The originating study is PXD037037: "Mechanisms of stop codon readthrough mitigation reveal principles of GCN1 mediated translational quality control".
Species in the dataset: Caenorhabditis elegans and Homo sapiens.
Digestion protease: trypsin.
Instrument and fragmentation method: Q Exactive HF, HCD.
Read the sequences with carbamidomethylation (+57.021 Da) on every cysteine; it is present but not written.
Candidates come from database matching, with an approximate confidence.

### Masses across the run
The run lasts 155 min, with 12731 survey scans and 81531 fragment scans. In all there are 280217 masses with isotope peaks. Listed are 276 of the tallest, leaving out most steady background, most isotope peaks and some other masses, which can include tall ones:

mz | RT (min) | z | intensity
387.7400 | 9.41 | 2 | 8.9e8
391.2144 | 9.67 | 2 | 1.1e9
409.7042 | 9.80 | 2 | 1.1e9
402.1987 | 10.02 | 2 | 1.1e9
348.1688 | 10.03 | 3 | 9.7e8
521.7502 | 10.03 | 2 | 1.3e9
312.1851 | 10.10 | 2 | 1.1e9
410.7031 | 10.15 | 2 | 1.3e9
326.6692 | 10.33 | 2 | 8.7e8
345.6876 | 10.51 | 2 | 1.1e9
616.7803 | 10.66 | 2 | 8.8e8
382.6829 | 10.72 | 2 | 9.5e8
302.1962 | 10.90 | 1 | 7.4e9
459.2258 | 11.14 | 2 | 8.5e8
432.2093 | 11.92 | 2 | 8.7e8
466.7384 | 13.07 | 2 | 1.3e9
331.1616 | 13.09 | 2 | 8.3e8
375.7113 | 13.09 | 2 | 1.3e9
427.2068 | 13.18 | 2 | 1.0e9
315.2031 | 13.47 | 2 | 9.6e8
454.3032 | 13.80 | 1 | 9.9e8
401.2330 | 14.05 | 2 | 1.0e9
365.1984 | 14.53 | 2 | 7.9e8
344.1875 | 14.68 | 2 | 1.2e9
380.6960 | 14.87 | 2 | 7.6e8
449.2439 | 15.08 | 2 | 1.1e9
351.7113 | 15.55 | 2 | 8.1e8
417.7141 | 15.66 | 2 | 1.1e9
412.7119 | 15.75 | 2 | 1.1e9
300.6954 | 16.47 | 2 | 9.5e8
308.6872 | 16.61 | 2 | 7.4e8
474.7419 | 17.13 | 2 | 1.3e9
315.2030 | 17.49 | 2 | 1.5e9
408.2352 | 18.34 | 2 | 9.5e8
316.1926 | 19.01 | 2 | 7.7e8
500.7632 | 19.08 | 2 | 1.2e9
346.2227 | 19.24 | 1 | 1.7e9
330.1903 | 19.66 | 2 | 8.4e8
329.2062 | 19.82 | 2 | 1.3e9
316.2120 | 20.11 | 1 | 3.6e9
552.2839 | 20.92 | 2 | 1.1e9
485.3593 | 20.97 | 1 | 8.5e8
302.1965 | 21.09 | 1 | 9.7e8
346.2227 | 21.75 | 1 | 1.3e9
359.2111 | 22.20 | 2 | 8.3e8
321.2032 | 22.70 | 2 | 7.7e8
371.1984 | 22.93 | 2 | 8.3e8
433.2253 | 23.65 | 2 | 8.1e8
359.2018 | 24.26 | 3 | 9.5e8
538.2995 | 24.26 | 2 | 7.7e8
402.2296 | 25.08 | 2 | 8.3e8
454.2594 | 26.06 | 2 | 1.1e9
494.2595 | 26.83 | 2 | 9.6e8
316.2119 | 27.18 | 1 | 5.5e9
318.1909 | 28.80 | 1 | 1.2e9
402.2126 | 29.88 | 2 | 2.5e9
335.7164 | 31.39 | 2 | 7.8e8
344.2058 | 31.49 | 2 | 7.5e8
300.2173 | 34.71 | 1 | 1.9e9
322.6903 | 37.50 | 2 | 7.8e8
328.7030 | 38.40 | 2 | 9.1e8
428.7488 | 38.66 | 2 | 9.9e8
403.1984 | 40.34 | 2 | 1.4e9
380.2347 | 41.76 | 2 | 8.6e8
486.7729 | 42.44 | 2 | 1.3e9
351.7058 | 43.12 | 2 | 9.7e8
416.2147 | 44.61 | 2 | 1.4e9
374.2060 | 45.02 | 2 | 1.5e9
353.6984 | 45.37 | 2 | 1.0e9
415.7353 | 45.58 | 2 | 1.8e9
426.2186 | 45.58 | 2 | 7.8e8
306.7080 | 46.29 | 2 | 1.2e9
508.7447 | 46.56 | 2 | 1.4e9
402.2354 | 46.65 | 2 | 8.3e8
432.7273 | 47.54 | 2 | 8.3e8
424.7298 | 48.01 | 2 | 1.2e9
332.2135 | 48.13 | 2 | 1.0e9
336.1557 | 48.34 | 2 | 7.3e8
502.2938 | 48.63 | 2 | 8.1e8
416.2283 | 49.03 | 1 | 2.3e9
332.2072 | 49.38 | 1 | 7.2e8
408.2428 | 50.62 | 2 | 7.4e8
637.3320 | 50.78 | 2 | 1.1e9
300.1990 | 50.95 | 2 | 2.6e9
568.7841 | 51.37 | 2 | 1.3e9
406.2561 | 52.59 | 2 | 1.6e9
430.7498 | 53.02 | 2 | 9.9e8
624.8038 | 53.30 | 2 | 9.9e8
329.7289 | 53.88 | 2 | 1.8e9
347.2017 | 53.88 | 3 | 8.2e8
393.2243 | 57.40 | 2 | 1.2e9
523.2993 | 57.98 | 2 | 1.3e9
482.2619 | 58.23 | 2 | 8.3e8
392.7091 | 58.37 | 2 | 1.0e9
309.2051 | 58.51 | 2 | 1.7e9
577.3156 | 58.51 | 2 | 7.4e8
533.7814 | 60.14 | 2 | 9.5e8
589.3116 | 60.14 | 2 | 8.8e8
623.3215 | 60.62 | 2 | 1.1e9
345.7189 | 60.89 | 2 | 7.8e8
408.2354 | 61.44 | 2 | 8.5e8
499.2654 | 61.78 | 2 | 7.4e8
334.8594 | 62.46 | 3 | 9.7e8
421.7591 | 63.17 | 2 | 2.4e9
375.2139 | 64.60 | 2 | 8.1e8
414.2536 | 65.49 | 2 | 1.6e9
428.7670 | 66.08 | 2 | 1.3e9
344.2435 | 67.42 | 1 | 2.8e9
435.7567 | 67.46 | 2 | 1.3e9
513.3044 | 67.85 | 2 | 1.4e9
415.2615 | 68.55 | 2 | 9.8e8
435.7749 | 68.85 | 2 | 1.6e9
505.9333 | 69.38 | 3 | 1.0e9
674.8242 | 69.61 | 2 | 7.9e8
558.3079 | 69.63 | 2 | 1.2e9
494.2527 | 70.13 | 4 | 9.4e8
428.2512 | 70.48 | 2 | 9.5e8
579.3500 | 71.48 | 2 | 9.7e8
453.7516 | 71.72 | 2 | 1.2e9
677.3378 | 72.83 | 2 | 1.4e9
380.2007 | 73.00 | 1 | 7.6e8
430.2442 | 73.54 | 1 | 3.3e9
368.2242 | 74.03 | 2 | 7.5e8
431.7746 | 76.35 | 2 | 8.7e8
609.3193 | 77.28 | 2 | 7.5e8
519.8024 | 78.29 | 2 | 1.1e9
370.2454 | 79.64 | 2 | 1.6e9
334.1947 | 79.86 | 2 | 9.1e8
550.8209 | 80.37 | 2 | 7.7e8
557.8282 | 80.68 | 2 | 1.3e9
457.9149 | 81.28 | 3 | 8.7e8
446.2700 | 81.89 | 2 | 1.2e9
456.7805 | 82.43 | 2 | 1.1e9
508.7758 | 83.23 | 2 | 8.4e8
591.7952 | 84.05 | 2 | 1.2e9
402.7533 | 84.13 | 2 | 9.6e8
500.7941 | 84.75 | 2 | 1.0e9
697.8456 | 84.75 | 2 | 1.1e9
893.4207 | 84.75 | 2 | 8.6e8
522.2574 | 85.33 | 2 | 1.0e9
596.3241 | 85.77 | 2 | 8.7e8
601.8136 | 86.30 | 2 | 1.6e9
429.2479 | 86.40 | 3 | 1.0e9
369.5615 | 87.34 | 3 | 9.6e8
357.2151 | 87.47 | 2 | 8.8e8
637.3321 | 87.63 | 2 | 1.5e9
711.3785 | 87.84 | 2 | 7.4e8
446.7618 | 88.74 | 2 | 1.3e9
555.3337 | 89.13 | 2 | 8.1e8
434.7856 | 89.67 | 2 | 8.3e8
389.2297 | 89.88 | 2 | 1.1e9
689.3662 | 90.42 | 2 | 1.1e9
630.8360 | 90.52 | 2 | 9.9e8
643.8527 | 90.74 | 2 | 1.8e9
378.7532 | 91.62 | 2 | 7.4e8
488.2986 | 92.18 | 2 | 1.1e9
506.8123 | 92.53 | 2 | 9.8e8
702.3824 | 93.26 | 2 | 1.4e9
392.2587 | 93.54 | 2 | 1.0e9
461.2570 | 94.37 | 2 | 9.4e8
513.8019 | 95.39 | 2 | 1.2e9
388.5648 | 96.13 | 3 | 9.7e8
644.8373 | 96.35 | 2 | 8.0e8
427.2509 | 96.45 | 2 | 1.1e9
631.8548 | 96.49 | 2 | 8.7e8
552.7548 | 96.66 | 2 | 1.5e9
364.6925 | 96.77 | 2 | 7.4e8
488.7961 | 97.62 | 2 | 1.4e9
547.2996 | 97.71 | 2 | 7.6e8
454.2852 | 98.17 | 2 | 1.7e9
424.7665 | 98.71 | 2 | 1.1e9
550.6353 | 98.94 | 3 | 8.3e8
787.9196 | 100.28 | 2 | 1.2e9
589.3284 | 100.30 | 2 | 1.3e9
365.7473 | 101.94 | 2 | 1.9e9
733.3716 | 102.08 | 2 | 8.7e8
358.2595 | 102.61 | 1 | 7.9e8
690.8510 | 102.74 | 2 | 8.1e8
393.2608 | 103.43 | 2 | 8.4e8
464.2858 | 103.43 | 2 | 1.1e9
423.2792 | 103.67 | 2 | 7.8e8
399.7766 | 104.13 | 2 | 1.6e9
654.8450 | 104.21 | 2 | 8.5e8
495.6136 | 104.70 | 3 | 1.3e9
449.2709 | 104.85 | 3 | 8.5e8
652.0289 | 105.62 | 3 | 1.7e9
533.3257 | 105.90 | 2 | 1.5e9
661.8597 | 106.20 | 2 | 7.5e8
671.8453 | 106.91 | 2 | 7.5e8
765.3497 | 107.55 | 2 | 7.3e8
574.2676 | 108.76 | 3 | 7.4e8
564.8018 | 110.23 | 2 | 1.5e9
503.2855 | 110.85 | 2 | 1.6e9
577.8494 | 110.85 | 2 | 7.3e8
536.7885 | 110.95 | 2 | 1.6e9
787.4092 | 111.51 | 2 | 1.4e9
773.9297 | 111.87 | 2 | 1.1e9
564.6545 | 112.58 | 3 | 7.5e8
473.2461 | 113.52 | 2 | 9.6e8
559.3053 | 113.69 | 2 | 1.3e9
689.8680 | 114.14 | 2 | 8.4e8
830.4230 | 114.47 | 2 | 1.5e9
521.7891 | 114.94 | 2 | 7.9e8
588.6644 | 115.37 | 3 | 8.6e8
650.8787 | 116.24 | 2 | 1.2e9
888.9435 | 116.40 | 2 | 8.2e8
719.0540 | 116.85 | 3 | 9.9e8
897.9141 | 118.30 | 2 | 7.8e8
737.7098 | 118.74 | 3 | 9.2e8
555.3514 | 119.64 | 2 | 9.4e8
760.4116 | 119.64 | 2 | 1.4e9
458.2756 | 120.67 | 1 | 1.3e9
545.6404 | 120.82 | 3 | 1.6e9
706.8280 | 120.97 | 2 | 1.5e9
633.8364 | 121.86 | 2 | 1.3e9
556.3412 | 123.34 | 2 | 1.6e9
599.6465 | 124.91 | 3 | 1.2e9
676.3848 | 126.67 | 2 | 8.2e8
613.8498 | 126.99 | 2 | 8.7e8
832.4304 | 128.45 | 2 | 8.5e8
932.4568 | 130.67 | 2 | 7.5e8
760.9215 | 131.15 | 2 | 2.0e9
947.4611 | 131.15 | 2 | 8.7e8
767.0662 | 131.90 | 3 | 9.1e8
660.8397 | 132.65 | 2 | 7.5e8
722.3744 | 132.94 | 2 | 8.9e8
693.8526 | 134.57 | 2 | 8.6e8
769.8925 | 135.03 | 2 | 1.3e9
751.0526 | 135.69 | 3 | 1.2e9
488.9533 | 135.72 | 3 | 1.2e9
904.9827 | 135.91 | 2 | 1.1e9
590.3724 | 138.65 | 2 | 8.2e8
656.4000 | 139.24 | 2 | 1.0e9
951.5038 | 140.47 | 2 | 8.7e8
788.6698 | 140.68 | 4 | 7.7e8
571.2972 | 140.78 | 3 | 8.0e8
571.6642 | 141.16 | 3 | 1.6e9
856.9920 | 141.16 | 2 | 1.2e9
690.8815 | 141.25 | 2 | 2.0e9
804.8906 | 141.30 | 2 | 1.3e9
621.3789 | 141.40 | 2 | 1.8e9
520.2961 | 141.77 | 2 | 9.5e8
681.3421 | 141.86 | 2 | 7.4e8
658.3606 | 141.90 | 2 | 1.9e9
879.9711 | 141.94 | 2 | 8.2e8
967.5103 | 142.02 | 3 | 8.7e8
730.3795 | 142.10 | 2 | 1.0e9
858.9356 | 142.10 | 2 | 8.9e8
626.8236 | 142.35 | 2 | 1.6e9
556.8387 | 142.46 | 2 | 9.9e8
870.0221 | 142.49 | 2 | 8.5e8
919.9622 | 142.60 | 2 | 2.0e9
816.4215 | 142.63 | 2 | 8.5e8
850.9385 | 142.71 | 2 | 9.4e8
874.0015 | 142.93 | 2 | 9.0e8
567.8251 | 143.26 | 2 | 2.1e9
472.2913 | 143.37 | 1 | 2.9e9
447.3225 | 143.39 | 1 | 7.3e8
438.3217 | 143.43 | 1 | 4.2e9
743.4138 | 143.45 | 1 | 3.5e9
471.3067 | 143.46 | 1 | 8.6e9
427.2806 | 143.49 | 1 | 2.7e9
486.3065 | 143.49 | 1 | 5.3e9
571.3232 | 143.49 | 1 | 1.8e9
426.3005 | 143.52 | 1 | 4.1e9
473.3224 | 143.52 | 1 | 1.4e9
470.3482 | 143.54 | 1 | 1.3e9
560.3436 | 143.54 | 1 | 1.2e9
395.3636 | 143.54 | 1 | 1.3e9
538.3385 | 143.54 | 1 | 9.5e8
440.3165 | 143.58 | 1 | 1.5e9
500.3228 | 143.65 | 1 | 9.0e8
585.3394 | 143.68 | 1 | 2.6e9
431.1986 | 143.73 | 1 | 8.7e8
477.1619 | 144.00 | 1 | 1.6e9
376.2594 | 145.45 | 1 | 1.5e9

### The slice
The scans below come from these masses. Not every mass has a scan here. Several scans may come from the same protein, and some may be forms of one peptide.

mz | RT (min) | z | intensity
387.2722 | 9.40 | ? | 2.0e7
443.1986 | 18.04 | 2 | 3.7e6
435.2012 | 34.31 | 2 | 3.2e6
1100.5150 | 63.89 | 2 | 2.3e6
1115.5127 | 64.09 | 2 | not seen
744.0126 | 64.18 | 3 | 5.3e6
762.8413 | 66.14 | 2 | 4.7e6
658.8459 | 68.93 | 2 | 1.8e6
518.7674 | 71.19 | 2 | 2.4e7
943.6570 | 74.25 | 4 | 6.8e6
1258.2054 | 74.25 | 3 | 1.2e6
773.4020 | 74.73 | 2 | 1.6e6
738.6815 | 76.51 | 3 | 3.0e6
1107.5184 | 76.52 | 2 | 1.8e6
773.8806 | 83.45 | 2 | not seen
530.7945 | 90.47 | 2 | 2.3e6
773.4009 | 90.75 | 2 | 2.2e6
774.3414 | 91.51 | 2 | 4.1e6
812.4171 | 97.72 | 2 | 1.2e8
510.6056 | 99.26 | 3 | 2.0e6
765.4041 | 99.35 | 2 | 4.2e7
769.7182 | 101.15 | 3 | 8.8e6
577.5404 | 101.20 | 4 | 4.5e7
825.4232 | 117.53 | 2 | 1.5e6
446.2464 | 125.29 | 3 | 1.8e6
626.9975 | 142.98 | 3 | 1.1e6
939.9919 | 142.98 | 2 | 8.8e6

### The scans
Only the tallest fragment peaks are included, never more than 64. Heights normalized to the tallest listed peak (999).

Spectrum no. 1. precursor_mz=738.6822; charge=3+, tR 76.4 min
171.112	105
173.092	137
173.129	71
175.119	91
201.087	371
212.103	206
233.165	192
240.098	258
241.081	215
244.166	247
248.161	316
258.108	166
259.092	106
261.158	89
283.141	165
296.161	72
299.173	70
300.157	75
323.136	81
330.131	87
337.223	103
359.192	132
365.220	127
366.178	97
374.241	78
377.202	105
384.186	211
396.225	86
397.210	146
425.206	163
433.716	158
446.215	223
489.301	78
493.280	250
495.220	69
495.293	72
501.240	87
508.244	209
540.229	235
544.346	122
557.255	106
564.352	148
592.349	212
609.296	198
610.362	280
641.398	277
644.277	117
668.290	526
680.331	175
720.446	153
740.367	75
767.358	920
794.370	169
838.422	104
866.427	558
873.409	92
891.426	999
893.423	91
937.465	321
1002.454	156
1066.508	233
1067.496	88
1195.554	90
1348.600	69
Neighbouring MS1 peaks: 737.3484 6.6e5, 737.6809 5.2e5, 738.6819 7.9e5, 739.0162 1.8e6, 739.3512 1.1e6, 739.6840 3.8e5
Peak identities: 248.161 (y2 +TK), 377.202 (y3 +E), 508.244 (y4 +M), 609.296 (y5 +T), 680.331 (y6 +A), 794.370 (y7 +N), 891.426 (y8 +P), 446.215 (y8²⁺), 1348.600 (y12), 296.161 (b3 +PPT), 425.206 (b4 +E), 540.229 (b5 +D), 668.290 (b6 +Q), 767.358 (b7 +V), 866.427 (b8 +V), 937.465 (b9 +A), 1066.508 (b10 +E), 1195.554 (b11 +E), 359.192 (y3-H2O), 873.409 (y8-H2O), 1002.454 (y9-NH3), 501.240 (y9-H2O²⁺), 397.210 (a4), 171.112 (internal VA), 173.092 (internal AT), 201.087 (internal AE), 212.103 (internal PN), 240.098 (internal EQ-H2O), 241.081 (internal EE-H2O), 258.108 (internal EQ), 259.092 (internal EE), 283.141 (internal PNA), 300.157 (internal VAE), 330.131 (internal AEE), 384.186 (internal PNAT)
Sequences that fit: {"PPTEDQVVAEEQPNATMETK": 0.99}

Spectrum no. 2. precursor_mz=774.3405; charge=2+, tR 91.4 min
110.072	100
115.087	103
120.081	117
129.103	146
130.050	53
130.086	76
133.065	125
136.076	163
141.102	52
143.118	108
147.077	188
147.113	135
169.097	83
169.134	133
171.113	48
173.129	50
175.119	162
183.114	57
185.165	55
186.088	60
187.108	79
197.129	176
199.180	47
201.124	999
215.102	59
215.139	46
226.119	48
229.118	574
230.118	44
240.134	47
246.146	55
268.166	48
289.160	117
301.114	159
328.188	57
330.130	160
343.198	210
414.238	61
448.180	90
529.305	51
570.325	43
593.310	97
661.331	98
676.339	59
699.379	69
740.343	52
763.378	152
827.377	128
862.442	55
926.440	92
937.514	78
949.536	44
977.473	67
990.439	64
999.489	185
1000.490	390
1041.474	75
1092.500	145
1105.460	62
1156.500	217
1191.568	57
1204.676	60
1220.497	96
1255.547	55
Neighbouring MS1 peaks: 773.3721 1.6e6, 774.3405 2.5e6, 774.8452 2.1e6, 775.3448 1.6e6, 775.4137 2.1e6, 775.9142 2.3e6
Peak identities: 175.119 (y1 +R), 593.310 (y5), 740.343 (y6 +M[+15.9949]), 827.377 (y7 +S), 990.439 (y8 +Y), 1105.460 (y9 +D), 1220.497 (y10 +D), 229.118 (b2 +DI), 328.188 (b3 +V), 763.378 (y7-CH4SO), 926.440 (y8-CH4SO), 1041.474 (y9-CH4SO), 1156.500 (y10-CH4SO), 201.124 (a2), 330.130 (internal VDD), 136.076 (imm. Y)
Sequences that fit: {"DIVDDYSM[+15.9949]GTLM[+15.9949]R": 0.99}

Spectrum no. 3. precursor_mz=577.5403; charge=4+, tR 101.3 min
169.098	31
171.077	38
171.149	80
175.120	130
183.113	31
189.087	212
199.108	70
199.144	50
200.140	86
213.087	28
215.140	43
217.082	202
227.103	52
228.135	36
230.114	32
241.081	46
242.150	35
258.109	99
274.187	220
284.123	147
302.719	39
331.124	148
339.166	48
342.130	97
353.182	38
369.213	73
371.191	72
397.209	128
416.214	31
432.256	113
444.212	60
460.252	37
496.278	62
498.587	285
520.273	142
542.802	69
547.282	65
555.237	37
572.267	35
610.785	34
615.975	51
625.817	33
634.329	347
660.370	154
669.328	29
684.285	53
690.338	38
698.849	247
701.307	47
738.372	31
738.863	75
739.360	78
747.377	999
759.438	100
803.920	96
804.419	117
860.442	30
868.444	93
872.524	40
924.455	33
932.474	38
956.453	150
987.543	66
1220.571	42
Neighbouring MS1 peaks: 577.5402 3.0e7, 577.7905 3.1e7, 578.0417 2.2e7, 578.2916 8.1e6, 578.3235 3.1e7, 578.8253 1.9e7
Peak identities: 175.120 (y1 +R), 274.187 (y2 +V), 460.252 (y4 +GE), 520.273 (y9²⁺), 634.329 (y11²⁺ +DI), 698.849 (y12²⁺ +E), 747.377 (y13²⁺ +P), 498.587 (y13³⁺), 803.920 (y14²⁺ +I), 868.444 (y15²⁺ +E), 932.474 (y16²⁺ +Q), 217.082 (b2 +SE), 331.124 (b3 +N), 444.212 (b4 +L), 572.267 (b5 +Q), 701.307 (b6 +E), 924.455 (b16²⁺), 625.817 (y11-NH3²⁺), 690.338 (y12-NH3²⁺), 738.372 (y13-H2O²⁺), 738.863 (y13-NH3²⁺), 555.237 (b5-NH3), 684.285 (b6-NH3), 189.087 (a2), 416.214 (a4), 199.108 (internal PE-CO), 200.140 (internal NL-CO), 227.103 (internal PE), 228.135 (internal NL), 230.114 (internal QE-CO), 242.150 (internal LQ), 258.109 (internal QE), 342.130 (internal PED), 353.182 (internal LQE-H2O), 371.191 (internal LQE), 739.360 (y13-NH3²⁺ iso1), 804.419 (y14²⁺ iso1)
Sequences that fit: {"SENLQEIPEDIANRTHGEVR": 0.99}

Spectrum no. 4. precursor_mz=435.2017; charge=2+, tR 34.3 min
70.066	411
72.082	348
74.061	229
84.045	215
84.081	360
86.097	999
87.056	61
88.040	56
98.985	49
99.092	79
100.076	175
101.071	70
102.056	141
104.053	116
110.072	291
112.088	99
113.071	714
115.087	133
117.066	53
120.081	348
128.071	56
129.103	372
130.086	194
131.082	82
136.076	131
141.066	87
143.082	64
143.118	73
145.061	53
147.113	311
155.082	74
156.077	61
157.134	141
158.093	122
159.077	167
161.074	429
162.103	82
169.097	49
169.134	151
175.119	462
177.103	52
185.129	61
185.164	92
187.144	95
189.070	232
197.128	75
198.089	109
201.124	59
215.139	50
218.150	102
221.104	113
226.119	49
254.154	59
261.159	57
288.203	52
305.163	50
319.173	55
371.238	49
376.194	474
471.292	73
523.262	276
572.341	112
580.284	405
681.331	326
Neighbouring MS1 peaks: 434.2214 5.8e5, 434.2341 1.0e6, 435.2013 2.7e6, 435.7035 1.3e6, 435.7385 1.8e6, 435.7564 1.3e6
Peak identities: 175.119 (y1 +R), 319.173 (y3 +SG), 376.194 (y4 +G), 523.262 (y5 +F), 580.284 (y6 +G), 681.331 (y7 +T), 189.070 (b2 +GM), 158.093 (y1-NH3), 161.074 (a2), 74.061 (imm. T), 104.053 (imm. M), 112.088 (imm. R-NH3), 120.081 (imm. F)
Sequences that fit: {"GMTGFGSGR": 0.99}

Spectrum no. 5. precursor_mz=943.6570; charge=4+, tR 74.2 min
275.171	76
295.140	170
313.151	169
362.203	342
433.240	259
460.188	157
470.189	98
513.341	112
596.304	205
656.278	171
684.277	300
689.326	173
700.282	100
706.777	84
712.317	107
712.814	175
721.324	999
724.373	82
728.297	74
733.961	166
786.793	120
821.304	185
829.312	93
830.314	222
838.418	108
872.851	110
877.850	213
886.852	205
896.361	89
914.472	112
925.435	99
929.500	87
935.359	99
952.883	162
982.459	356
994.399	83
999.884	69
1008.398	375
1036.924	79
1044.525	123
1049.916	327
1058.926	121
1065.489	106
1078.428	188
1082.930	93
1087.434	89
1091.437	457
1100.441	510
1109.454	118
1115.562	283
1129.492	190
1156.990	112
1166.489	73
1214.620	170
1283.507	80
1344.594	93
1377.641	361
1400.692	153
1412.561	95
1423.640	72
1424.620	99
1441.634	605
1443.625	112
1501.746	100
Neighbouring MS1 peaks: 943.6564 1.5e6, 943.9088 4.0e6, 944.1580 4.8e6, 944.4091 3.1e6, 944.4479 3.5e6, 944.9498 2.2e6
Peak identities: 275.171 (y2 +QK), 362.203 (y3 +S), 433.240 (y4 +A), 596.304 (y5 +Y), 724.373 (y6 +Q), 838.418 (y7 +N), 925.435 (y8 +S), 982.459 (y9 +G), 1129.492 (y10 +M[+15.9949]), 1344.594 (y12 +SQ), 1441.634 (y13 +P), 721.324 (y13²⁺), 684.277 (b6), 896.361 (b8 +PD), 1283.507 (b11 +YSH), 1412.561 (b12 +E), 706.777 (b12²⁺), 786.793 (b13²⁺ +C), 830.314 (b14²⁺ +S), 886.852 (b15²⁺ +I), 1008.398 (b17²⁺ +DQ), 1058.926 (b18²⁺ +T), 1109.454 (b19²⁺ +T), 1166.489 (b31³⁺), 1377.641 (y13-CH4SO), 1423.640 (y13-H2O), 1424.620 (y13-NH3), 689.326 (y13-CH4SO²⁺), 712.317 (y13-H2O²⁺), 712.814 (y13-NH3²⁺), 821.304 (b14-H2O²⁺), 877.850 (b15-H2O²⁺), 935.359 (b16-H2O²⁺), 999.884 (b17-NH3²⁺), 1049.916 (b18-H2O²⁺), 1100.441 (b19-H2O²⁺), 1156.990 (b20-H2O²⁺), 656.278 (a6), 295.140 (internal PSQ-H2O), 313.151 (internal PSQ), 460.188 (internal PSQM[+15.9949])
Sequences that fit: {"MVDSNHPDYSHECSIDQTTIPSQM[+15.9949]GSNQYASQK": 0.99}
Probably co-isolated: EEGATGEVADTADEPVAVK (2+, m/z 944.45): 513.341 (y5), 929.500 (y9), 1044.525 (y10), 1115.562 (y11), 1214.620 (y12), 1400.692 (y14), 1501.746 (y15)

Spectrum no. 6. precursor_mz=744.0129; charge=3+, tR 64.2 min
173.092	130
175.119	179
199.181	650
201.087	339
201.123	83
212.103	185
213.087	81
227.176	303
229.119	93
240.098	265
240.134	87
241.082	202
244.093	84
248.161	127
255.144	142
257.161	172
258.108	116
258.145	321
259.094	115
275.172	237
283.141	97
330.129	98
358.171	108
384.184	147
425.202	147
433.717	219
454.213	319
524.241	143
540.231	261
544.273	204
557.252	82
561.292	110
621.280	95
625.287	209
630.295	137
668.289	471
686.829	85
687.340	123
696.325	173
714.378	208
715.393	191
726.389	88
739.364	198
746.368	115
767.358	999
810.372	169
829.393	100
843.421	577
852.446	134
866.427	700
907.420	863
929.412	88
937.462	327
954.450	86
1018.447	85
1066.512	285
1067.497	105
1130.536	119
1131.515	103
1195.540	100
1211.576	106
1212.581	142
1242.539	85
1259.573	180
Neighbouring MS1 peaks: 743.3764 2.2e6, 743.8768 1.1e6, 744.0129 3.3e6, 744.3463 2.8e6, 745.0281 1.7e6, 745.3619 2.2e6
Relative to scan 1, the neutral mass is about 15.99 Da heavier. Shared peaks include that scan's b5, b6, b7, b8, b9, b10, b11 and y2. Moved by the same mass: that scan's y4 to 524.241, y5 to 625.287, y6 to 696.325, y7 to 810.372, y8 to 907.420.
Peak identities: 248.161 (y2 +TK), 524.241 (y4 +M[+15.9949]E), 625.287 (y5 +T), 696.325 (y6 +A), 810.372 (y7 +N), 907.420 (y8 +P), 454.213 (y8²⁺), 425.202 (b4), 540.231 (b5 +D), 668.289 (b6 +Q), 767.358 (b7 +V), 866.427 (b8 +V), 937.462 (b9 +A), 1066.512 (b10 +E), 1195.540 (b11 +E), 561.292 (y5-CH4SO), 746.368 (y7-CH4SO), 843.421 (y8-CH4SO), 739.364 (a7), 173.092 (internal AT), 201.087 (internal AE), 212.103 (internal PN), 240.098 (internal EQ-H2O), 241.082 (internal EE-H2O), 244.093 (internal DQ), 258.108 (internal EQ), 259.094 (internal EE), 283.141 (internal PNA), 330.129 (internal AEE)
Sequences that fit: {"PPTEDQVVAEEQPNATM[+15.9949]ETK": 0.99}

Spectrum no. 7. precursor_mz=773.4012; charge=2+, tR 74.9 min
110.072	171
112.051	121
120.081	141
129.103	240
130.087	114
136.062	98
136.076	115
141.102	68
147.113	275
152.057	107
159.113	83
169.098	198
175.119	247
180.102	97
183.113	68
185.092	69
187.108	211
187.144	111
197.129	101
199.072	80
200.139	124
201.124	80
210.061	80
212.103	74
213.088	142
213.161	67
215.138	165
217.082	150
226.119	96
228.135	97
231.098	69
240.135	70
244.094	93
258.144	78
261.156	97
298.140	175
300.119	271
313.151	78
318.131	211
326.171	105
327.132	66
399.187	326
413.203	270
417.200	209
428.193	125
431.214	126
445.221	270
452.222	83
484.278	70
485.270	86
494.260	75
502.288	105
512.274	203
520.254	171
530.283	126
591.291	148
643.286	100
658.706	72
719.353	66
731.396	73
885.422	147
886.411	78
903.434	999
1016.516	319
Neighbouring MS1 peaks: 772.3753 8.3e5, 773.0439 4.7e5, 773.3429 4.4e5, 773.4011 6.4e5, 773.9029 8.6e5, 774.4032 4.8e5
Peak identities: 147.113 (y1 +K), 261.156 (y2 +N), 520.254 (y4 +GW[+15.9949]), 591.291 (y5 +A), 719.353 (y6 +Q), 903.434 (y8 +PS), 452.222 (y8²⁺), 1016.516 (y9 +I), 187.108 (b2 +VS), 417.200 (b4 +ET), 530.283 (b5 +I), 129.103 (y1-H2O), 130.087 (y1-NH3), 445.221 (y3-H2O), 885.422 (y8-H2O), 886.411 (y8-NH3), 169.098 (b2-H2O), 298.140 (b3-H2O), 399.187 (b4-H2O), 512.274 (b5-H2O), 159.113 (a2), 502.288 (a5), 185.092 (internal PS), 187.144 (internal TI-CO), 197.129 (internal TI-H2O), 199.072 (internal SE-H2O), 213.088 (internal ET-H2O), 215.138 (internal TI), 217.082 (internal SE), 231.098 (internal ET), 300.119 (internal SET-H2O), 313.151 (internal PSQ), 318.131 (internal SET), 431.214 (internal SETI), 643.286 (internal PSQAGW[+15.9949])
Sequences that fit: {"VSETIIPSQAGW[+15.9949]NK": 0.75, "other": 0.25}

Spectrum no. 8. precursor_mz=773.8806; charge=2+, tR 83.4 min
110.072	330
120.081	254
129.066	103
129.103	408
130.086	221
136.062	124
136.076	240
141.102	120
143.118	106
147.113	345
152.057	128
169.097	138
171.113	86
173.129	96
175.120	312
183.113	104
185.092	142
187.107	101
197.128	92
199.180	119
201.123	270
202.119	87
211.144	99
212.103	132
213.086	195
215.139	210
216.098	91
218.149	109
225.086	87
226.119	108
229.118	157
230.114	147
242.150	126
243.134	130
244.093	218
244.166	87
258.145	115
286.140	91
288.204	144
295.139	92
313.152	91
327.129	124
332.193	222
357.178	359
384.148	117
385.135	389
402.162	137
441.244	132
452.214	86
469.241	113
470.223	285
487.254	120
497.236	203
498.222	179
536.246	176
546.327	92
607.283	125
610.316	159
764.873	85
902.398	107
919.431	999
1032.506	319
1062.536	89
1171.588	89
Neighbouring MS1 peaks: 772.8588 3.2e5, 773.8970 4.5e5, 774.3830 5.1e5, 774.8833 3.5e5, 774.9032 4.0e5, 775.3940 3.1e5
Peak identities: 147.113 (y1 +K), 536.246 (y4 +GW[+31.9898]N), 607.283 (y5 +A), 919.431 (y8 +PSQ), 1032.506 (y9 +I), 230.114 (b2 +QT), 402.162 (b4 +DG), 129.103 (y1-H2O), 130.086 (y1-NH3), 902.398 (y8-NH3), 212.103 (b2-H2O), 213.086 (b2-NH3), 327.129 (b3-H2O), 384.148 (b4-H2O), 385.135 (b4-NH3), 497.236 (b5-H2O), 498.222 (b5-NH3), 610.316 (b6-H2O), 202.119 (a2), 764.873 (precursor-H2O²⁺), 286.140 (internal DGI), 295.139 (internal PSQ-H2O), 313.152 (internal PSQ)
Sequences that fit: {"QTDGIIPSQAGW[+31.9898]NK": 0.85, "other": 0.15}

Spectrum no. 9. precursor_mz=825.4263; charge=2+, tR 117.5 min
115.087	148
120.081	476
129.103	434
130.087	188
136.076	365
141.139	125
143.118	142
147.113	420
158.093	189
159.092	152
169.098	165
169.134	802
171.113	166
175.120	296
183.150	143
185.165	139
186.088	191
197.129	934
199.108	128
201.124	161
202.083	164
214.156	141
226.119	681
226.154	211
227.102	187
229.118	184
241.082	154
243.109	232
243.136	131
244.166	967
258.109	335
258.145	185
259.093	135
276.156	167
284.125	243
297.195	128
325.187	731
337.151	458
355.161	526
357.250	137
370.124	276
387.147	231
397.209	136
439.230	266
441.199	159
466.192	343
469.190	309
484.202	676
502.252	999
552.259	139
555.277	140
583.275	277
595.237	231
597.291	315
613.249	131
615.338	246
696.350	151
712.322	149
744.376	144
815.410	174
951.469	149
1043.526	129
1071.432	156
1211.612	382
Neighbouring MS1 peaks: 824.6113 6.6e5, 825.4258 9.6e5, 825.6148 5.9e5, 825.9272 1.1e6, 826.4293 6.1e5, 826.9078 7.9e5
Peak identities: 147.113 (y1 +K), 276.156 (y2 +E), 502.252 (y4 +PE), 615.338 (y5 +L), 744.376 (y6 +E), 815.410 (y7 +A), 1043.526 (y9 +DL), 1211.612 (y11 +PA), 197.129 (b2 +[+26.0157]-VA), 325.187 (b3 +Q), 439.230 (b4 +N), 129.103 (y1-H2O), 130.087 (y1-NH3), 258.145 (y2-H2O), 169.134 (a2), 297.195 (a3), 284.125 (internal PAD), 397.209 (internal PADL), 597.291 (internal PADLAE)
Sequences that fit: {"[+26.0157]-VAQNPADLAELPEEK": 0.90}

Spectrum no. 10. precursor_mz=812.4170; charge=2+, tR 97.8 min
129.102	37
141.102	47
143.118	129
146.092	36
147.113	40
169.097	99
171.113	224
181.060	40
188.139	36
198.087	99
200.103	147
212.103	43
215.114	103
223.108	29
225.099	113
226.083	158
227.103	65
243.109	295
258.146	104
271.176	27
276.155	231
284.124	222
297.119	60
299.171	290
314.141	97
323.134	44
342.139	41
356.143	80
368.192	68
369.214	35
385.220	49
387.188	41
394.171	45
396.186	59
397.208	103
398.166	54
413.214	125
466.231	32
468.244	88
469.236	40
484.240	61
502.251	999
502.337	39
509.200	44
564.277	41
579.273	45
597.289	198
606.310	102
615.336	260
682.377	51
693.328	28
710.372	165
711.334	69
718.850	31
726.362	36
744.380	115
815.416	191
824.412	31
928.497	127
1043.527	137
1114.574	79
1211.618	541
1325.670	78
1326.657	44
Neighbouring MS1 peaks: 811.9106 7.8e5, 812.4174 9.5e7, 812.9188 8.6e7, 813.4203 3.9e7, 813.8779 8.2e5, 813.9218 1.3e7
Against scan 9, this peptide measures about 26.02 Da lighter. Recurring here: scan 9's y1, y2, y4, y5, y6, y7, y9 and y11. Shifted by that mass: scan 9's b2 to 171.113, b3 to 299.171, b4 to 413.214.
Peak identities: 147.113 (y1 +K), 276.155 (y2 +E), 502.251 (y4 +PE), 615.336 (y5 +L), 744.380 (y6 +E), 815.416 (y7 +A), 928.497 (y8 +L), 1043.527 (y9 +D), 1114.574 (y10 +A), 1211.618 (y11 +P), 606.310 (y11²⁺), 1325.670 (y12 +N), 171.113 (b2 +VA), 299.171 (b3 +Q), 413.214 (b4 +N), 129.102 (y1-H2O), 258.146 (y2-H2O), 387.188 (y3-H2O), 484.240 (y4-H2O), 726.362 (y6-H2O), 718.850 (y13-NH3²⁺), 396.186 (b4-NH3), 564.277 (b6-NH3), 143.118 (a2), 271.176 (a3), 385.220 (a4), 141.102 (internal PA-CO), 169.097 (internal PA), 200.103 (internal AQ), 212.103 (internal NP), 215.114 (internal QN-CO), 227.103 (internal PE), 243.109 (internal QN), 284.124 (internal PAD), 356.143 (internal PEE), 397.208 (internal PADL), 398.166 (internal NPAD), 468.244 (internal PADLA), 597.289 (internal PADLAE)
Sequences that fit: {"VAQNPADLAELPEEK": 0.99}

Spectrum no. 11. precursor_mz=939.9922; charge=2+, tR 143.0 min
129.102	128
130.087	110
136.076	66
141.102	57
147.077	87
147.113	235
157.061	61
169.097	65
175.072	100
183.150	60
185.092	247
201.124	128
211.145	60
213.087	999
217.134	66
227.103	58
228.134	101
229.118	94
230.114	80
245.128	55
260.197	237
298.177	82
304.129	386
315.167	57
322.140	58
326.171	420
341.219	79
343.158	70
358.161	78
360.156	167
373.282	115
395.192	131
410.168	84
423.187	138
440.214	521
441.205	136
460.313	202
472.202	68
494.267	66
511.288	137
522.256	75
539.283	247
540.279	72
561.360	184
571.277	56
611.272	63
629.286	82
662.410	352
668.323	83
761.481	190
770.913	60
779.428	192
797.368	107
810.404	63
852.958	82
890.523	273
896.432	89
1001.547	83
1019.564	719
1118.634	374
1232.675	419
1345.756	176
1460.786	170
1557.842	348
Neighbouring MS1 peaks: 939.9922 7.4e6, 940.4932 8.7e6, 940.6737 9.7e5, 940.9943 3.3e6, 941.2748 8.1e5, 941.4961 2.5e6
Peak identities: 147.113 (y1 +K), 260.197 (y2 +L), 373.282 (y3 +L), 460.313 (y4 +S), 561.360 (y5 +T), 662.410 (y6 +T), 761.481 (y7 +V), 890.523 (y8 +E), 1019.564 (y9 +E), 1118.634 (y10 +V), 1232.675 (y11 +N), 1345.756 (y12 +L), 1460.786 (y13 +D), 1557.842 (y14 +P), 779.428 (y14²⁺), 852.958 (y15²⁺ +F), 175.072 (b2 +SS), 322.140 (b3 +F), 129.102 (y1-H2O), 130.087 (y1-NH3), 1001.547 (y9-H2O), 770.913 (y14-NH3²⁺), 157.061 (b2-H2O), 304.129 (b3-H2O), 147.077 (a2), 185.092 (internal PD-CO), 201.124 (internal VT), 213.087 (internal PD), 217.134 (internal FP-CO), 228.134 (internal LN), 229.118 (internal DL), 245.128 (internal FP), 326.171 (internal PDL), 358.161 (internal VEE), 360.156 (internal FPD), 440.214 (internal PDLN), 472.202 (internal NVEE), 539.283 (internal PDLNV), 668.323 (internal PDLNVE)
Sequences that fit: {"SSFPDLNVEEVTTSLLK": 0.99}

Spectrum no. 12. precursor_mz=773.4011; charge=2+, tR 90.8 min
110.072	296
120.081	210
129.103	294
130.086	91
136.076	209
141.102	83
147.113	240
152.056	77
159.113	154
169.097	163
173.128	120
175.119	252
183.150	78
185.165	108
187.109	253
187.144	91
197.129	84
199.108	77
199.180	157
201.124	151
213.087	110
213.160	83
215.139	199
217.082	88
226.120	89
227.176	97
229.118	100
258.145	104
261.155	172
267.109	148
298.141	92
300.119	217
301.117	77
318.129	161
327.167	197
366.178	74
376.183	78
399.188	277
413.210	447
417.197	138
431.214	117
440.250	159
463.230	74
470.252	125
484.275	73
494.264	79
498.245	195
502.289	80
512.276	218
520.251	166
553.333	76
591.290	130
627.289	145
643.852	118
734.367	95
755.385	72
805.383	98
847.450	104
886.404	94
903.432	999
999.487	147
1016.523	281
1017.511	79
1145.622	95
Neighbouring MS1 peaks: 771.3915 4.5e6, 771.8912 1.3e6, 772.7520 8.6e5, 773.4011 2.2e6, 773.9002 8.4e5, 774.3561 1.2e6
Peak identities: 147.113 (y1 +K), 261.155 (y2 +N), 463.230 (y3 +W[+15.9949]), 520.251 (y4 +G), 591.290 (y5 +A), 903.432 (y8 +PSQ), 1016.523 (y9 +I), 187.109 (b2 +VS), 417.197 (b4 +ET), 129.103 (y1-H2O), 130.086 (y1-NH3), 886.404 (y8-NH3), 999.487 (y9-NH3), 169.097 (b2-H2O), 298.141 (b3-H2O), 399.188 (b4-H2O), 512.276 (b5-H2O), 159.113 (a2), 300.119 (internal SET-H2O), 318.129 (internal SET), 431.214 (internal SETI)
Sequences that fit: {"VSETIIPSQAGW[+15.9949]NK": 0.90}

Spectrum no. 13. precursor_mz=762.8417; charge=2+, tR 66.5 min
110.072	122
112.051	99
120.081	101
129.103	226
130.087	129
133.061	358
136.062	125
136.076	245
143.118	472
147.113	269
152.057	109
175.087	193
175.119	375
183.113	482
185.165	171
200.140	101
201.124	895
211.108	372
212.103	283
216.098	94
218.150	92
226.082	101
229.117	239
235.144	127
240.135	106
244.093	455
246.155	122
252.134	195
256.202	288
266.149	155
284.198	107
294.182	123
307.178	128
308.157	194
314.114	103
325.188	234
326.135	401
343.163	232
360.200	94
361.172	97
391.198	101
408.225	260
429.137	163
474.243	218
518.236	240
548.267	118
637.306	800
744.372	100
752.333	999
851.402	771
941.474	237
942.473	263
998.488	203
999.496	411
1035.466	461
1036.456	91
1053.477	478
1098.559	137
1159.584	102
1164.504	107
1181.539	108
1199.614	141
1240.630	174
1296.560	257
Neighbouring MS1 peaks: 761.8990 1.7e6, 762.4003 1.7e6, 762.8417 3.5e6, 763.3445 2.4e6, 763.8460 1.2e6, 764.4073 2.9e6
Peak identities: no assignments
Sequences that fit: no confident match

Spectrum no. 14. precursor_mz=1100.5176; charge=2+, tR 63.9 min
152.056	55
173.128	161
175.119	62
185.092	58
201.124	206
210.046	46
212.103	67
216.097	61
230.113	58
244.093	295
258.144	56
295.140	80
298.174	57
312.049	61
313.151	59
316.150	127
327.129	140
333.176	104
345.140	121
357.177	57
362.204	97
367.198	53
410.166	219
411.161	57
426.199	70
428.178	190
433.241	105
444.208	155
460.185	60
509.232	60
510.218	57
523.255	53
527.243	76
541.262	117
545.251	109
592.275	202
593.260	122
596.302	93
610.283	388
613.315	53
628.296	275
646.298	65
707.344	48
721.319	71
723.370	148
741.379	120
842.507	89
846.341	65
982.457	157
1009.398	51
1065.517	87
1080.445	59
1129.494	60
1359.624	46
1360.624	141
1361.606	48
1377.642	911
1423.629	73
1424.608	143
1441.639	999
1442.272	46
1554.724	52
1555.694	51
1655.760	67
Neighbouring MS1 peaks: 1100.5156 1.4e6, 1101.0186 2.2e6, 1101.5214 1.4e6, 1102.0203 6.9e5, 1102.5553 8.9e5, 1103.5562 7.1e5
Relative to scan 5, the neutral mass is about 1571.58 Da lighter. Recurring here: scan 5's y3, y4, y5, y9, y10, y13 and y13²⁺.
Peak identities: 362.204 (y3 +SQK), 433.241 (y4 +A), 596.302 (y5 +Y), 982.457 (y9), 1129.494 (y10 +M[+15.9949]), 1441.639 (y13 +PSQ), 721.319 (y13²⁺), 1554.724 (y14 +I), 1655.760 (y15 +T), 201.124 (b2 +SI), 316.150 (b3 +D), 444.208 (b4 +Q), 545.251 (b5 +T), 646.298 (b6 +T), 258.144 (y2-NH3), 707.344 (y6-NH3), 1377.642 (y13-CH4SO), 1423.629 (y13-H2O), 1424.608 (y13-NH3), 426.199 (b4-H2O), 527.243 (b5-H2O), 628.296 (b6-H2O), 741.379 (b7-H2O), 173.128 (a2), 185.092 (internal PS), 212.103 (internal QT-H2O), 216.097 (internal SQ), 230.113 (internal QT), 244.093 (internal DQ), 295.140 (internal PSQ-H2O), 298.174 (internal IPS), 313.151 (internal PSQ), 327.129 (internal DQT-H2O), 345.140 (internal DQT), 357.177 (internal IDQ), 460.185 (internal PSQM[+15.9949])
Sequences that fit: {"SIDQTTIPSQM[+15.9949]GSNQYASQK": 0.99}

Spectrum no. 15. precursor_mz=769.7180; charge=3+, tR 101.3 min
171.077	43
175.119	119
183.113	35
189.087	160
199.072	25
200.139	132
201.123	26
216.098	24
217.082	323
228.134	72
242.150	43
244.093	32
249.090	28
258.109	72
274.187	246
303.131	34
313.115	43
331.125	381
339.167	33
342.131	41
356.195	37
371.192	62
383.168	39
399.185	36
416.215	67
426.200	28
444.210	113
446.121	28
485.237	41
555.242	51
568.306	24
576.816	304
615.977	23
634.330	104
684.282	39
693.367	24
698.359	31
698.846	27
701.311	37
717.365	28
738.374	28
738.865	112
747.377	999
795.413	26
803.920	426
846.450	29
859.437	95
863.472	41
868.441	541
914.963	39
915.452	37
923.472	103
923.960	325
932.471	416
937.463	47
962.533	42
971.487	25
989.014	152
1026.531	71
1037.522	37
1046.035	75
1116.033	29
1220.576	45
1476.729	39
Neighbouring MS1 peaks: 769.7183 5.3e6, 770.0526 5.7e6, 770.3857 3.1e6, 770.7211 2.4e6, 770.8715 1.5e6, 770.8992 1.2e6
The same neutral mass as scan 3, in a different charge state and at about the same time. Shared peaks include that scan's y1, y2, y11²⁺, y12²⁺, y13²⁺, y14²⁺, y15²⁺ and y16²⁺.
Peak identities: 175.119 (y1 +R), 274.187 (y2 +V), 698.359 (y6), 576.816 (y10²⁺), 634.330 (y11²⁺ +D), 698.846 (y12²⁺ +E), 747.377 (y13²⁺ +P), 803.920 (y14²⁺ +I), 868.441 (y15²⁺ +E), 932.471 (y16²⁺ +Q), 989.014 (y17²⁺ +L), 1046.035 (y18²⁺ +N), 217.082 (b2 +SE), 331.125 (b3 +N), 444.210 (b4 +L), 701.311 (b6 +QE), 568.306 (y10-NH3²⁺), 1476.729 (y13-NH3), 738.374 (y13-H2O²⁺), 738.865 (y13-NH3²⁺), 795.413 (y14-NH3²⁺), 859.437 (y15-H2O²⁺), 923.472 (y16-H2O²⁺), 923.960 (y16-NH3²⁺), 1037.522 (y18-NH3²⁺), 199.072 (b2-H2O), 313.115 (b3-H2O), 426.200 (b4-H2O), 555.242 (b5-NH3), 684.282 (b6-NH3), 915.452 (b16-H2O²⁺), 189.087 (a2), 303.131 (a3), 416.215 (a4), 200.139 (internal NL-CO), 216.098 (internal EN-CO), 228.134 (internal NL), 242.150 (internal LQ), 244.093 (internal EN), 258.109 (internal QE), 342.131 (internal PED), 356.195 (internal NLQ), 371.192 (internal LQE), 485.237 (internal ENLQ)
Sequences that fit: {"SENLQEIPEDIANRTHGEVR": 0.99}

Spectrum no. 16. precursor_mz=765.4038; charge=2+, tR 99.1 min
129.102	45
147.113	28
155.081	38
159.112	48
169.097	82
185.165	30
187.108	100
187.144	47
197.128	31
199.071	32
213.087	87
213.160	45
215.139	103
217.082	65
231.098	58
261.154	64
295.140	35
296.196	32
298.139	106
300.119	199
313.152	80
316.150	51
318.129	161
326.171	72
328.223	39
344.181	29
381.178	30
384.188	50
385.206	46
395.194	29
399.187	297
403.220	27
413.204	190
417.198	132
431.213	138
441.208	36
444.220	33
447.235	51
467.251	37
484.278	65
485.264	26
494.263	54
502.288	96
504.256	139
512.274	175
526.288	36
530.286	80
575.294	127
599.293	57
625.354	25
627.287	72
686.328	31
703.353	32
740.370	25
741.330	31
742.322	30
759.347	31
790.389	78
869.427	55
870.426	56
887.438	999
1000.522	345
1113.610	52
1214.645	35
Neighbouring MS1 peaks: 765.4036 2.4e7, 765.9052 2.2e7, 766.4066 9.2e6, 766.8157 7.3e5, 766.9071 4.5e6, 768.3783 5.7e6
Compared with scan 12, this peptide measures about 15.99 Da lighter. The peaks in common include scan 12's b2, b4, y1 and y2. Moved by the same mass: scan 12's y3 to 447.235, y4 to 504.256, y5 to 575.294, y8 to 887.438, y9 to 1000.522.
Peak identities: 147.113 (y1 +K), 261.154 (y2 +N), 447.235 (y3 +W), 504.256 (y4 +G), 575.294 (y5 +A), 703.353 (y6 +Q), 790.389 (y7 +S), 887.438 (y8 +P), 444.220 (y8²⁺), 1000.522 (y9 +I), 1113.610 (y10 +I), 1214.645 (y11 +T), 187.108 (b2 +VS), 316.150 (b3 +E), 417.198 (b4 +T), 530.286 (b5 +I), 129.102 (y1-H2O), 686.328 (y6-NH3), 869.427 (y8-H2O), 169.097 (b2-H2O), 298.139 (b3-H2O), 399.187 (b4-H2O), 512.274 (b5-H2O), 625.354 (b6-H2O), 159.112 (a2), 502.288 (a5), 187.144 (internal TI-CO), 197.128 (internal TI-H2O), 199.071 (internal SE-H2O), 213.087 (internal ET-H2O), 215.139 (internal TI), 217.082 (internal SE), 231.098 (internal ET), 295.140 (internal PSQ-H2O), 300.119 (internal SET-H2O), 313.152 (internal PSQ), 318.129 (internal SET), 326.171 (internal ETI-H2O), 328.223 (internal TII), 344.181 (internal ETI), 384.188 (internal PSQA), 431.213 (internal SETI), 441.208 (internal PSQAG), 627.287 (internal PSQAGW), 870.426 (y8-H2O iso1)
Sequences that fit: {"VSETIIPSQAGWNK": 0.99}

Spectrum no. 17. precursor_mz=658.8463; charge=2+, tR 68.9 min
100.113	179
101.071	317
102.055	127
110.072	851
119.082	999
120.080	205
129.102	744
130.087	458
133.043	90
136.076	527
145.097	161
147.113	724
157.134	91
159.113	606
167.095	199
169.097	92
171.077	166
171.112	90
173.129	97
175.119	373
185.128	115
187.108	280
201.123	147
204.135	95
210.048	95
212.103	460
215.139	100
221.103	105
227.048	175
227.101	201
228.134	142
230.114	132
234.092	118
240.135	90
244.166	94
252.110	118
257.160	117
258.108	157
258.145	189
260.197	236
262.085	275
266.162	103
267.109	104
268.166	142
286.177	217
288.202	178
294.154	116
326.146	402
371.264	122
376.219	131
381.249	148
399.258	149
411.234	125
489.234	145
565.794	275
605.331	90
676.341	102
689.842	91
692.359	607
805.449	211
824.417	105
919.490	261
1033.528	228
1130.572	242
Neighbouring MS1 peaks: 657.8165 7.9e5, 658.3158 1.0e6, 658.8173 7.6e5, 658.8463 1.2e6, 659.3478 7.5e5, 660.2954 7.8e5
Peak identities: 175.119 (y1 +R), 288.202 (y2 +L), 605.331 (y5 +TSE), 692.359 (y6 +S), 805.449 (y7 +I), 919.490 (y8 +N), 1033.528 (y9 +N), 1130.572 (y10 +P), 565.794 (y10²⁺), 187.108 (b2 +SV), 169.097 (b2-H2O), 159.113 (a2), 326.146 (internal PNN), 102.055 (imm. E)
Sequences that fit: {"SVPNNISTSELR": 0.99}

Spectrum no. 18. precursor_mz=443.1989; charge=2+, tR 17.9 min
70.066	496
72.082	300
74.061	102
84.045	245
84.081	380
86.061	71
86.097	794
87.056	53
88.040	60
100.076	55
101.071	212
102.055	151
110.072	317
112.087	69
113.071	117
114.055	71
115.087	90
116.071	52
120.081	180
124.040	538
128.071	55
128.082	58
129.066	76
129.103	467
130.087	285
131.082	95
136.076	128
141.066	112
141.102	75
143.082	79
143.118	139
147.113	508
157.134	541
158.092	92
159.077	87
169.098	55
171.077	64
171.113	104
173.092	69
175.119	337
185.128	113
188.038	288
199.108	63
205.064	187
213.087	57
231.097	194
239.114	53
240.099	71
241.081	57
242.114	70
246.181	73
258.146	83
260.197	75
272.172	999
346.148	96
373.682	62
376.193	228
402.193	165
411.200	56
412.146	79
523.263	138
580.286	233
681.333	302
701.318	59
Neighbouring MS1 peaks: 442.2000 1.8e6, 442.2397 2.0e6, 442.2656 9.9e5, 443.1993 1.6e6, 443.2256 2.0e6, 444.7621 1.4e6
Relative to scan 4, this peptide measures about 15.99 Da heavier. The peaks in common include that scan's y1, y4, y5, y6 and y7. Shifted by that mass: scan 4's b2 to 205.064.
Peak identities: 175.119 (y1 +R), 376.193 (y4 +GSG), 523.263 (y5 +F), 580.286 (y6 +G), 681.333 (y7 +T), 205.064 (b2 +GM[+15.9949]), 158.092 (y1-NH3), 141.066 (b2-CH4SO), 242.114 (b3-CH4SO), 411.200 (precursor-CH4SO²⁺), 74.061 (imm. T), 112.087 (imm. R-NH3), 120.081 (imm. F)
Sequences that fit: {"GM[+15.9949]TGFGSGR": 0.90}

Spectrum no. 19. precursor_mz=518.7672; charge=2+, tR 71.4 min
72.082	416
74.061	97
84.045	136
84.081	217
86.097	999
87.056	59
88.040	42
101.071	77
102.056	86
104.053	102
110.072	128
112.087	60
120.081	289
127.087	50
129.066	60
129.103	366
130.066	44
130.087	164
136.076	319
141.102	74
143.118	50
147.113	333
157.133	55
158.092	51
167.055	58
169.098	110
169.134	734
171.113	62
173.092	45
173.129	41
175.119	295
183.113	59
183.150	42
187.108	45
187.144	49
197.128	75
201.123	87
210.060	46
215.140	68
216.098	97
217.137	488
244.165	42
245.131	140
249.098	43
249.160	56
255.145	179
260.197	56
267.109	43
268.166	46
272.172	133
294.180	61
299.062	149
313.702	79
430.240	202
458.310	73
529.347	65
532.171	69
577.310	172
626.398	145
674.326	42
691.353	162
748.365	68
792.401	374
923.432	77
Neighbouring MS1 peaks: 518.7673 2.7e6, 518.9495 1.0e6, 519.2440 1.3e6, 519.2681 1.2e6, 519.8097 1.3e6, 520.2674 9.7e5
Peak identities: 175.119 (y1 +R), 272.172 (y2 +P), 430.240 (y4 +GT), 577.310 (y5 +F), 691.353 (y6 +N), 792.401 (y7 +T), 245.131 (b2 +LM), 158.092 (y1-NH3), 255.145 (y2-NH3), 674.326 (y6-NH3), 217.137 (a2), 216.098 (internal TN), 74.061 (imm. T), 86.097 (imm. L/I), 87.056 (imm. N), 104.053 (imm. M), 112.087 (imm. R-NH3), 120.081 (imm. F)
Sequences that fit: {"LMTNFGTPR": 0.99}

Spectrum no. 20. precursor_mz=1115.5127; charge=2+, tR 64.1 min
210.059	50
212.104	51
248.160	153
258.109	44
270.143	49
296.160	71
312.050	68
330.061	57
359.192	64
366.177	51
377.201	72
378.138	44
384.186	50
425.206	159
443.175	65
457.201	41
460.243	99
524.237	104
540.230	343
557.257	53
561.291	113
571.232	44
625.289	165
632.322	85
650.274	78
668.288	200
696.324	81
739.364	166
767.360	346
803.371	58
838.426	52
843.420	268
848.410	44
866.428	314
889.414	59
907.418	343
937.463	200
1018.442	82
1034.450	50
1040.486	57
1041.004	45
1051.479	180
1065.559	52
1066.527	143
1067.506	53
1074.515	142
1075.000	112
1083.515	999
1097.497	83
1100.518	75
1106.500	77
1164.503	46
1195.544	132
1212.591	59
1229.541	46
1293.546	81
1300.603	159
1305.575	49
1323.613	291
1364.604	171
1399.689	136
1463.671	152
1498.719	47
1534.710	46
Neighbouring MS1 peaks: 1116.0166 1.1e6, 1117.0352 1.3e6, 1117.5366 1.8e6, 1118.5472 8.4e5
The same neutral mass as scan 6, at another charge and at about the same time. Recurring here: that scan's b8, b9, b11, y2, y4, y5, y6 and y8.
Peak identities: 248.160 (y2 +TK), 377.201 (y3 +E), 524.237 (y4 +M[+15.9949]), 625.289 (y5 +T), 696.324 (y6 +A), 907.418 (y8 +PN), 1164.503 (y10 +EQ), 1293.546 (y11 +E), 1364.604 (y12 +A), 1463.671 (y13 +V), 1018.442 (y18²⁺), 296.160 (b3 +PPT), 425.206 (b4 +E), 540.230 (b5 +D), 668.288 (b6 +Q), 767.360 (b7 +V), 866.428 (b8 +V), 937.463 (b9 +A), 1195.544 (b11 +EE), 1323.613 (b12 +Q), 1534.710 (b14 +PN), 359.192 (y3-H2O), 460.243 (y4-CH4SO), 561.291 (y5-CH4SO), 632.322 (y6-CH4SO), 843.420 (y8-CH4SO), 889.414 (y8-H2O), 1100.518 (y10-CH4SO), 1300.603 (y12-CH4SO), 650.274 (b6-H2O), 848.410 (b8-H2O), 1305.575 (b12-H2O), 739.364 (a7), 838.426 (a8), 1083.515 (precursor-CH4SO²⁺), 1106.500 (precursor-H2O²⁺), 212.104 (internal PN), 258.109 (internal EQ), 384.186 (internal PNAT), 443.175 (internal PTED), 571.232 (internal PTEDQ)
Sequences that fit: {"PPTEDQVVAEEQPNATM[+15.9949]ETK": 0.99}

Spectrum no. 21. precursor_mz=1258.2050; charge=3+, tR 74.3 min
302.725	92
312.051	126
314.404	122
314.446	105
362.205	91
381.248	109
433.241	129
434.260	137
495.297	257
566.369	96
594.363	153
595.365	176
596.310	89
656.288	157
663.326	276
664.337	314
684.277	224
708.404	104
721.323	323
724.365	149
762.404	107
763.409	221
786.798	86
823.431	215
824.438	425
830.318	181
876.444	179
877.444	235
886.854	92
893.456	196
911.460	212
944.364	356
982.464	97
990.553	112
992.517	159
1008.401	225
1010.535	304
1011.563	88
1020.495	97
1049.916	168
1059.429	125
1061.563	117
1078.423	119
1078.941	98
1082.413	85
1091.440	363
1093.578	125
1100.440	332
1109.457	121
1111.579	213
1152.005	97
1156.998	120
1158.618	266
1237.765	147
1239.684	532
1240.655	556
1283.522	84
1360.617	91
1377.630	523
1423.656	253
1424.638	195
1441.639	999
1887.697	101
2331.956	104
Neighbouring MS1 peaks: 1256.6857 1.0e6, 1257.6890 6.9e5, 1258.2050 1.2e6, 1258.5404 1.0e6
Peak identities: 362.205 (y3 +SQK), 433.241 (y4 +A), 596.310 (y5 +Y), 724.365 (y6 +Q), 982.464 (y9 +GSN), 1441.639 (y13), 721.323 (y13²⁺), 684.277 (b6), 1059.429 (b9 +PDY), 1283.522 (b11 +SH), 786.798 (b13²⁺ +EC), 830.318 (b14²⁺ +S), 886.854 (b15²⁺ +I), 944.364 (b16²⁺ +D), 1008.401 (b17²⁺ +Q), 1109.457 (b19²⁺ +TT), 1424.638 (y13-NH3), 1049.916 (b18-H2O²⁺), 1100.440 (b19-H2O²⁺), 1156.998 (b20-H2O²⁺), 656.288 (a6)
Sequences that fit: {"MVDSNHPDYSHECSIDQTTIPSQM[+15.9949]GSNQYASQK isolated at M+1": 0.85, "MVDSNHPDYSHECSIDQTTIP[+15.9949]SQMGSNQYASQK isolated at M+1": 0.05}

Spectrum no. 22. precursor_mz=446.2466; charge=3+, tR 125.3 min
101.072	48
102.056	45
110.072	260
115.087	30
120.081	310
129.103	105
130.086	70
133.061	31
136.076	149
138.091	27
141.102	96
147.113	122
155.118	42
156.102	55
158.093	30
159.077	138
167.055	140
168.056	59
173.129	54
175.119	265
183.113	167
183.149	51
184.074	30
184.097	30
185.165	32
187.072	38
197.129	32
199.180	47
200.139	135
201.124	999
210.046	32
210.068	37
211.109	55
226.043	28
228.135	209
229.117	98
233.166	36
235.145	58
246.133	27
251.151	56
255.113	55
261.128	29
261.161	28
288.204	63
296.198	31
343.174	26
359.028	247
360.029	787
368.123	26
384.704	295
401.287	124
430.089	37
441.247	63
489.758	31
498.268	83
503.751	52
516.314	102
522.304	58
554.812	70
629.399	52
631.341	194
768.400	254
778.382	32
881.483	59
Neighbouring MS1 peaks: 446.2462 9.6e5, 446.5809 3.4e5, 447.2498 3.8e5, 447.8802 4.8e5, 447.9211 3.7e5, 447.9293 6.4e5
Peak identities: 175.119 (y1 +R), 288.204 (y2 +I), 401.287 (y3 +L), 516.314 (y4 +D), 631.341 (y5 +D), 768.400 (y6 +H), 384.704 (y6²⁺), 881.483 (y7 +I), 441.247 (y7²⁺), 498.268 (y8²⁺ +N), 554.812 (y9²⁺ +L), 229.117 (b2 +DL), 158.093 (y1-NH3), 489.758 (y8-NH3²⁺), 211.109 (b2-H2O), 201.124 (a2), 200.139 (internal LN-CO), 228.135 (internal LN), 251.151 (internal IH), 368.123 (internal HDD), 110.072 (imm. H)
Sequences that fit: {"DLLNIHDDLIR": 0.99}

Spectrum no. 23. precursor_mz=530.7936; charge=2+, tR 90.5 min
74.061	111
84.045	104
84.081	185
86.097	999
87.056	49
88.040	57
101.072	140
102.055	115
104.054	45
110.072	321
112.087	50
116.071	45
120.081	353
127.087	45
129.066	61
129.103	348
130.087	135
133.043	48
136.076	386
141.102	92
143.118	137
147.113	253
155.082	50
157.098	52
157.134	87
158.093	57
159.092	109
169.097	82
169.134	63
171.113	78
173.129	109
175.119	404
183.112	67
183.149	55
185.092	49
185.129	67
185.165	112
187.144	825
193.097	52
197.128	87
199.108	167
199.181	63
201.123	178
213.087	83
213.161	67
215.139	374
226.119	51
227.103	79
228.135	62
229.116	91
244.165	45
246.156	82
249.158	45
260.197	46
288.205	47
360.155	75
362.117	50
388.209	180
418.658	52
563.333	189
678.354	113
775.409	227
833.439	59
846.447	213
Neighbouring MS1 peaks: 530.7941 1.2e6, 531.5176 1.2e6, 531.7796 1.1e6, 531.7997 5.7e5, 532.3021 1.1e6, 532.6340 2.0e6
Peak identities: 175.119 (y1 +R), 563.333 (y4 +FIQ), 678.354 (y5 +D), 775.409 (y6 +P), 388.209 (y6²⁺), 846.447 (y7 +A), 215.139 (b2 +TI), 158.093 (y1-NH3), 197.128 (b2-H2O), 74.061 (a1), 187.144 (a2), 141.102 (internal AP-CO), 157.134 (internal IA-CO), 169.097 (internal AP), 185.092 (internal PD-CO), 185.129 (internal IA), 213.087 (internal PD), 360.155 (internal PDF), 84.045 (imm. Q-NH3), 86.097 (imm. L/I), 88.040 (imm. D), 101.072 (imm. Q), 112.087 (imm. R-NH3), 120.081 (imm. F)
Sequences that fit: {"TIAPDFIQR": 0.99}

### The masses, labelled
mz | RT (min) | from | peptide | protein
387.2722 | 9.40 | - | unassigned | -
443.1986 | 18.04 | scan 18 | GM[+15.9949]TGFGSGR | unc-87
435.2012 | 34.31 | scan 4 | GMTGFGSGR | unc-87
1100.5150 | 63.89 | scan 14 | SIDQTTIPSQM[+15.9949]GSNQYASQK | unc-87
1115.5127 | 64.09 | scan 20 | PPTEDQVVAEEQPNATM[+15.9949]ETK | a variant or close relative of unc-87
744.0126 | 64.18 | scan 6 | PPTEDQVVAEEQPNATM[+15.9949]ETK | a variant or close relative of unc-87
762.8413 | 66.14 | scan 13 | unassigned | -
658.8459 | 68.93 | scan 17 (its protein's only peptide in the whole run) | SVPNNISTSELR | phm-2 (rests on one peptide)
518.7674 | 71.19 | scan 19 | LMTNFGTPR | unc-87
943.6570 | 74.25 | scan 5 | MVDSNHPDYSHECSIDQTTIPSQM[+15.9949]GSNQYASQK | unc-87
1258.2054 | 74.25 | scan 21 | MVDSNHPDYSHECSIDQTTIPSQM[+15.9949]GSNQYASQK isolated at M+1 (site uncertain) | unc-87
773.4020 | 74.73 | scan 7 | VSETIIPSQAGW[+15.9949]NK (uncertain) | unc-87, if the peptide is right
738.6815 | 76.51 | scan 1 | PPTEDQVVAEEQPNATMETK | a variant or close relative of unc-87
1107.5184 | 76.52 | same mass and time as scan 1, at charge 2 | PPTEDQVVAEEQPNATMETK | a variant or close relative of unc-87
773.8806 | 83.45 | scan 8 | QTDGIIPSQAGW[+31.9898]NK | unc-87
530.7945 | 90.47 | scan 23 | TIAPDFIQR | Ig-like domain-containing protein (Q19663)
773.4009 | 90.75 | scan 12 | VSETIIPSQAGW[+15.9949]NK | unc-87
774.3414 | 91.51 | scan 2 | DIVDDYSM[+15.9949]GTLM[+15.9949]R | Polysaccharide biosynthesis domain-containing protein (Q9XWK2)
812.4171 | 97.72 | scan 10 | VAQNPADLAELPEEK | unc-87
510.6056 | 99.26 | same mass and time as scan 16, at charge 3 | VSETIIPSQAGWNK | unc-87
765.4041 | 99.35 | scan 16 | VSETIIPSQAGWNK | unc-87
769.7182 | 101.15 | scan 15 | SENLQEIPEDIANRTHGEVR | unc-87
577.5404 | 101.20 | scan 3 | SENLQEIPEDIANRTHGEVR | unc-87
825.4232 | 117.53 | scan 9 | [+26.0157]-VAQNPADLAELPEEK | unc-87
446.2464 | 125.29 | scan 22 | DLLNIHDDLIR | Ig-like domain-containing protein (Q19663)
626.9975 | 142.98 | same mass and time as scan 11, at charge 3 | SSFPDLNVEEVTTSLLK | Polysaccharide biosynthesis domain-containing protein (Q9XWK2)
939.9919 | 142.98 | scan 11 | SSFPDLNVEEVTTSLLK | Polysaccharide biosynthesis domain-containing protein (Q9XWK2)

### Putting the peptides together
- Scans 1, 3, 4, 5, 6, 8, 9, 10, 12, 14, 15, 16, 18, 19, 20 and 21: 9 peptides of Protein unc-87 (unc-87, P37806) or of its close relatives. Scan 7 may belong here too.
- Scans 2 and 11: 2 peptides of Polysaccharide biosynthesis domain-containing protein (CELE_Y54E5A.5, Q9XWK2). These scans cover residues 58-74 and 91-103 of its 153 residues.
- Scans 22 and 23: 2 peptides of Ig-like domain-containing protein (CELE_F21C10.7, Q19663). These scans cover residues 78-88 and 2451-2459 of its 2588 residues.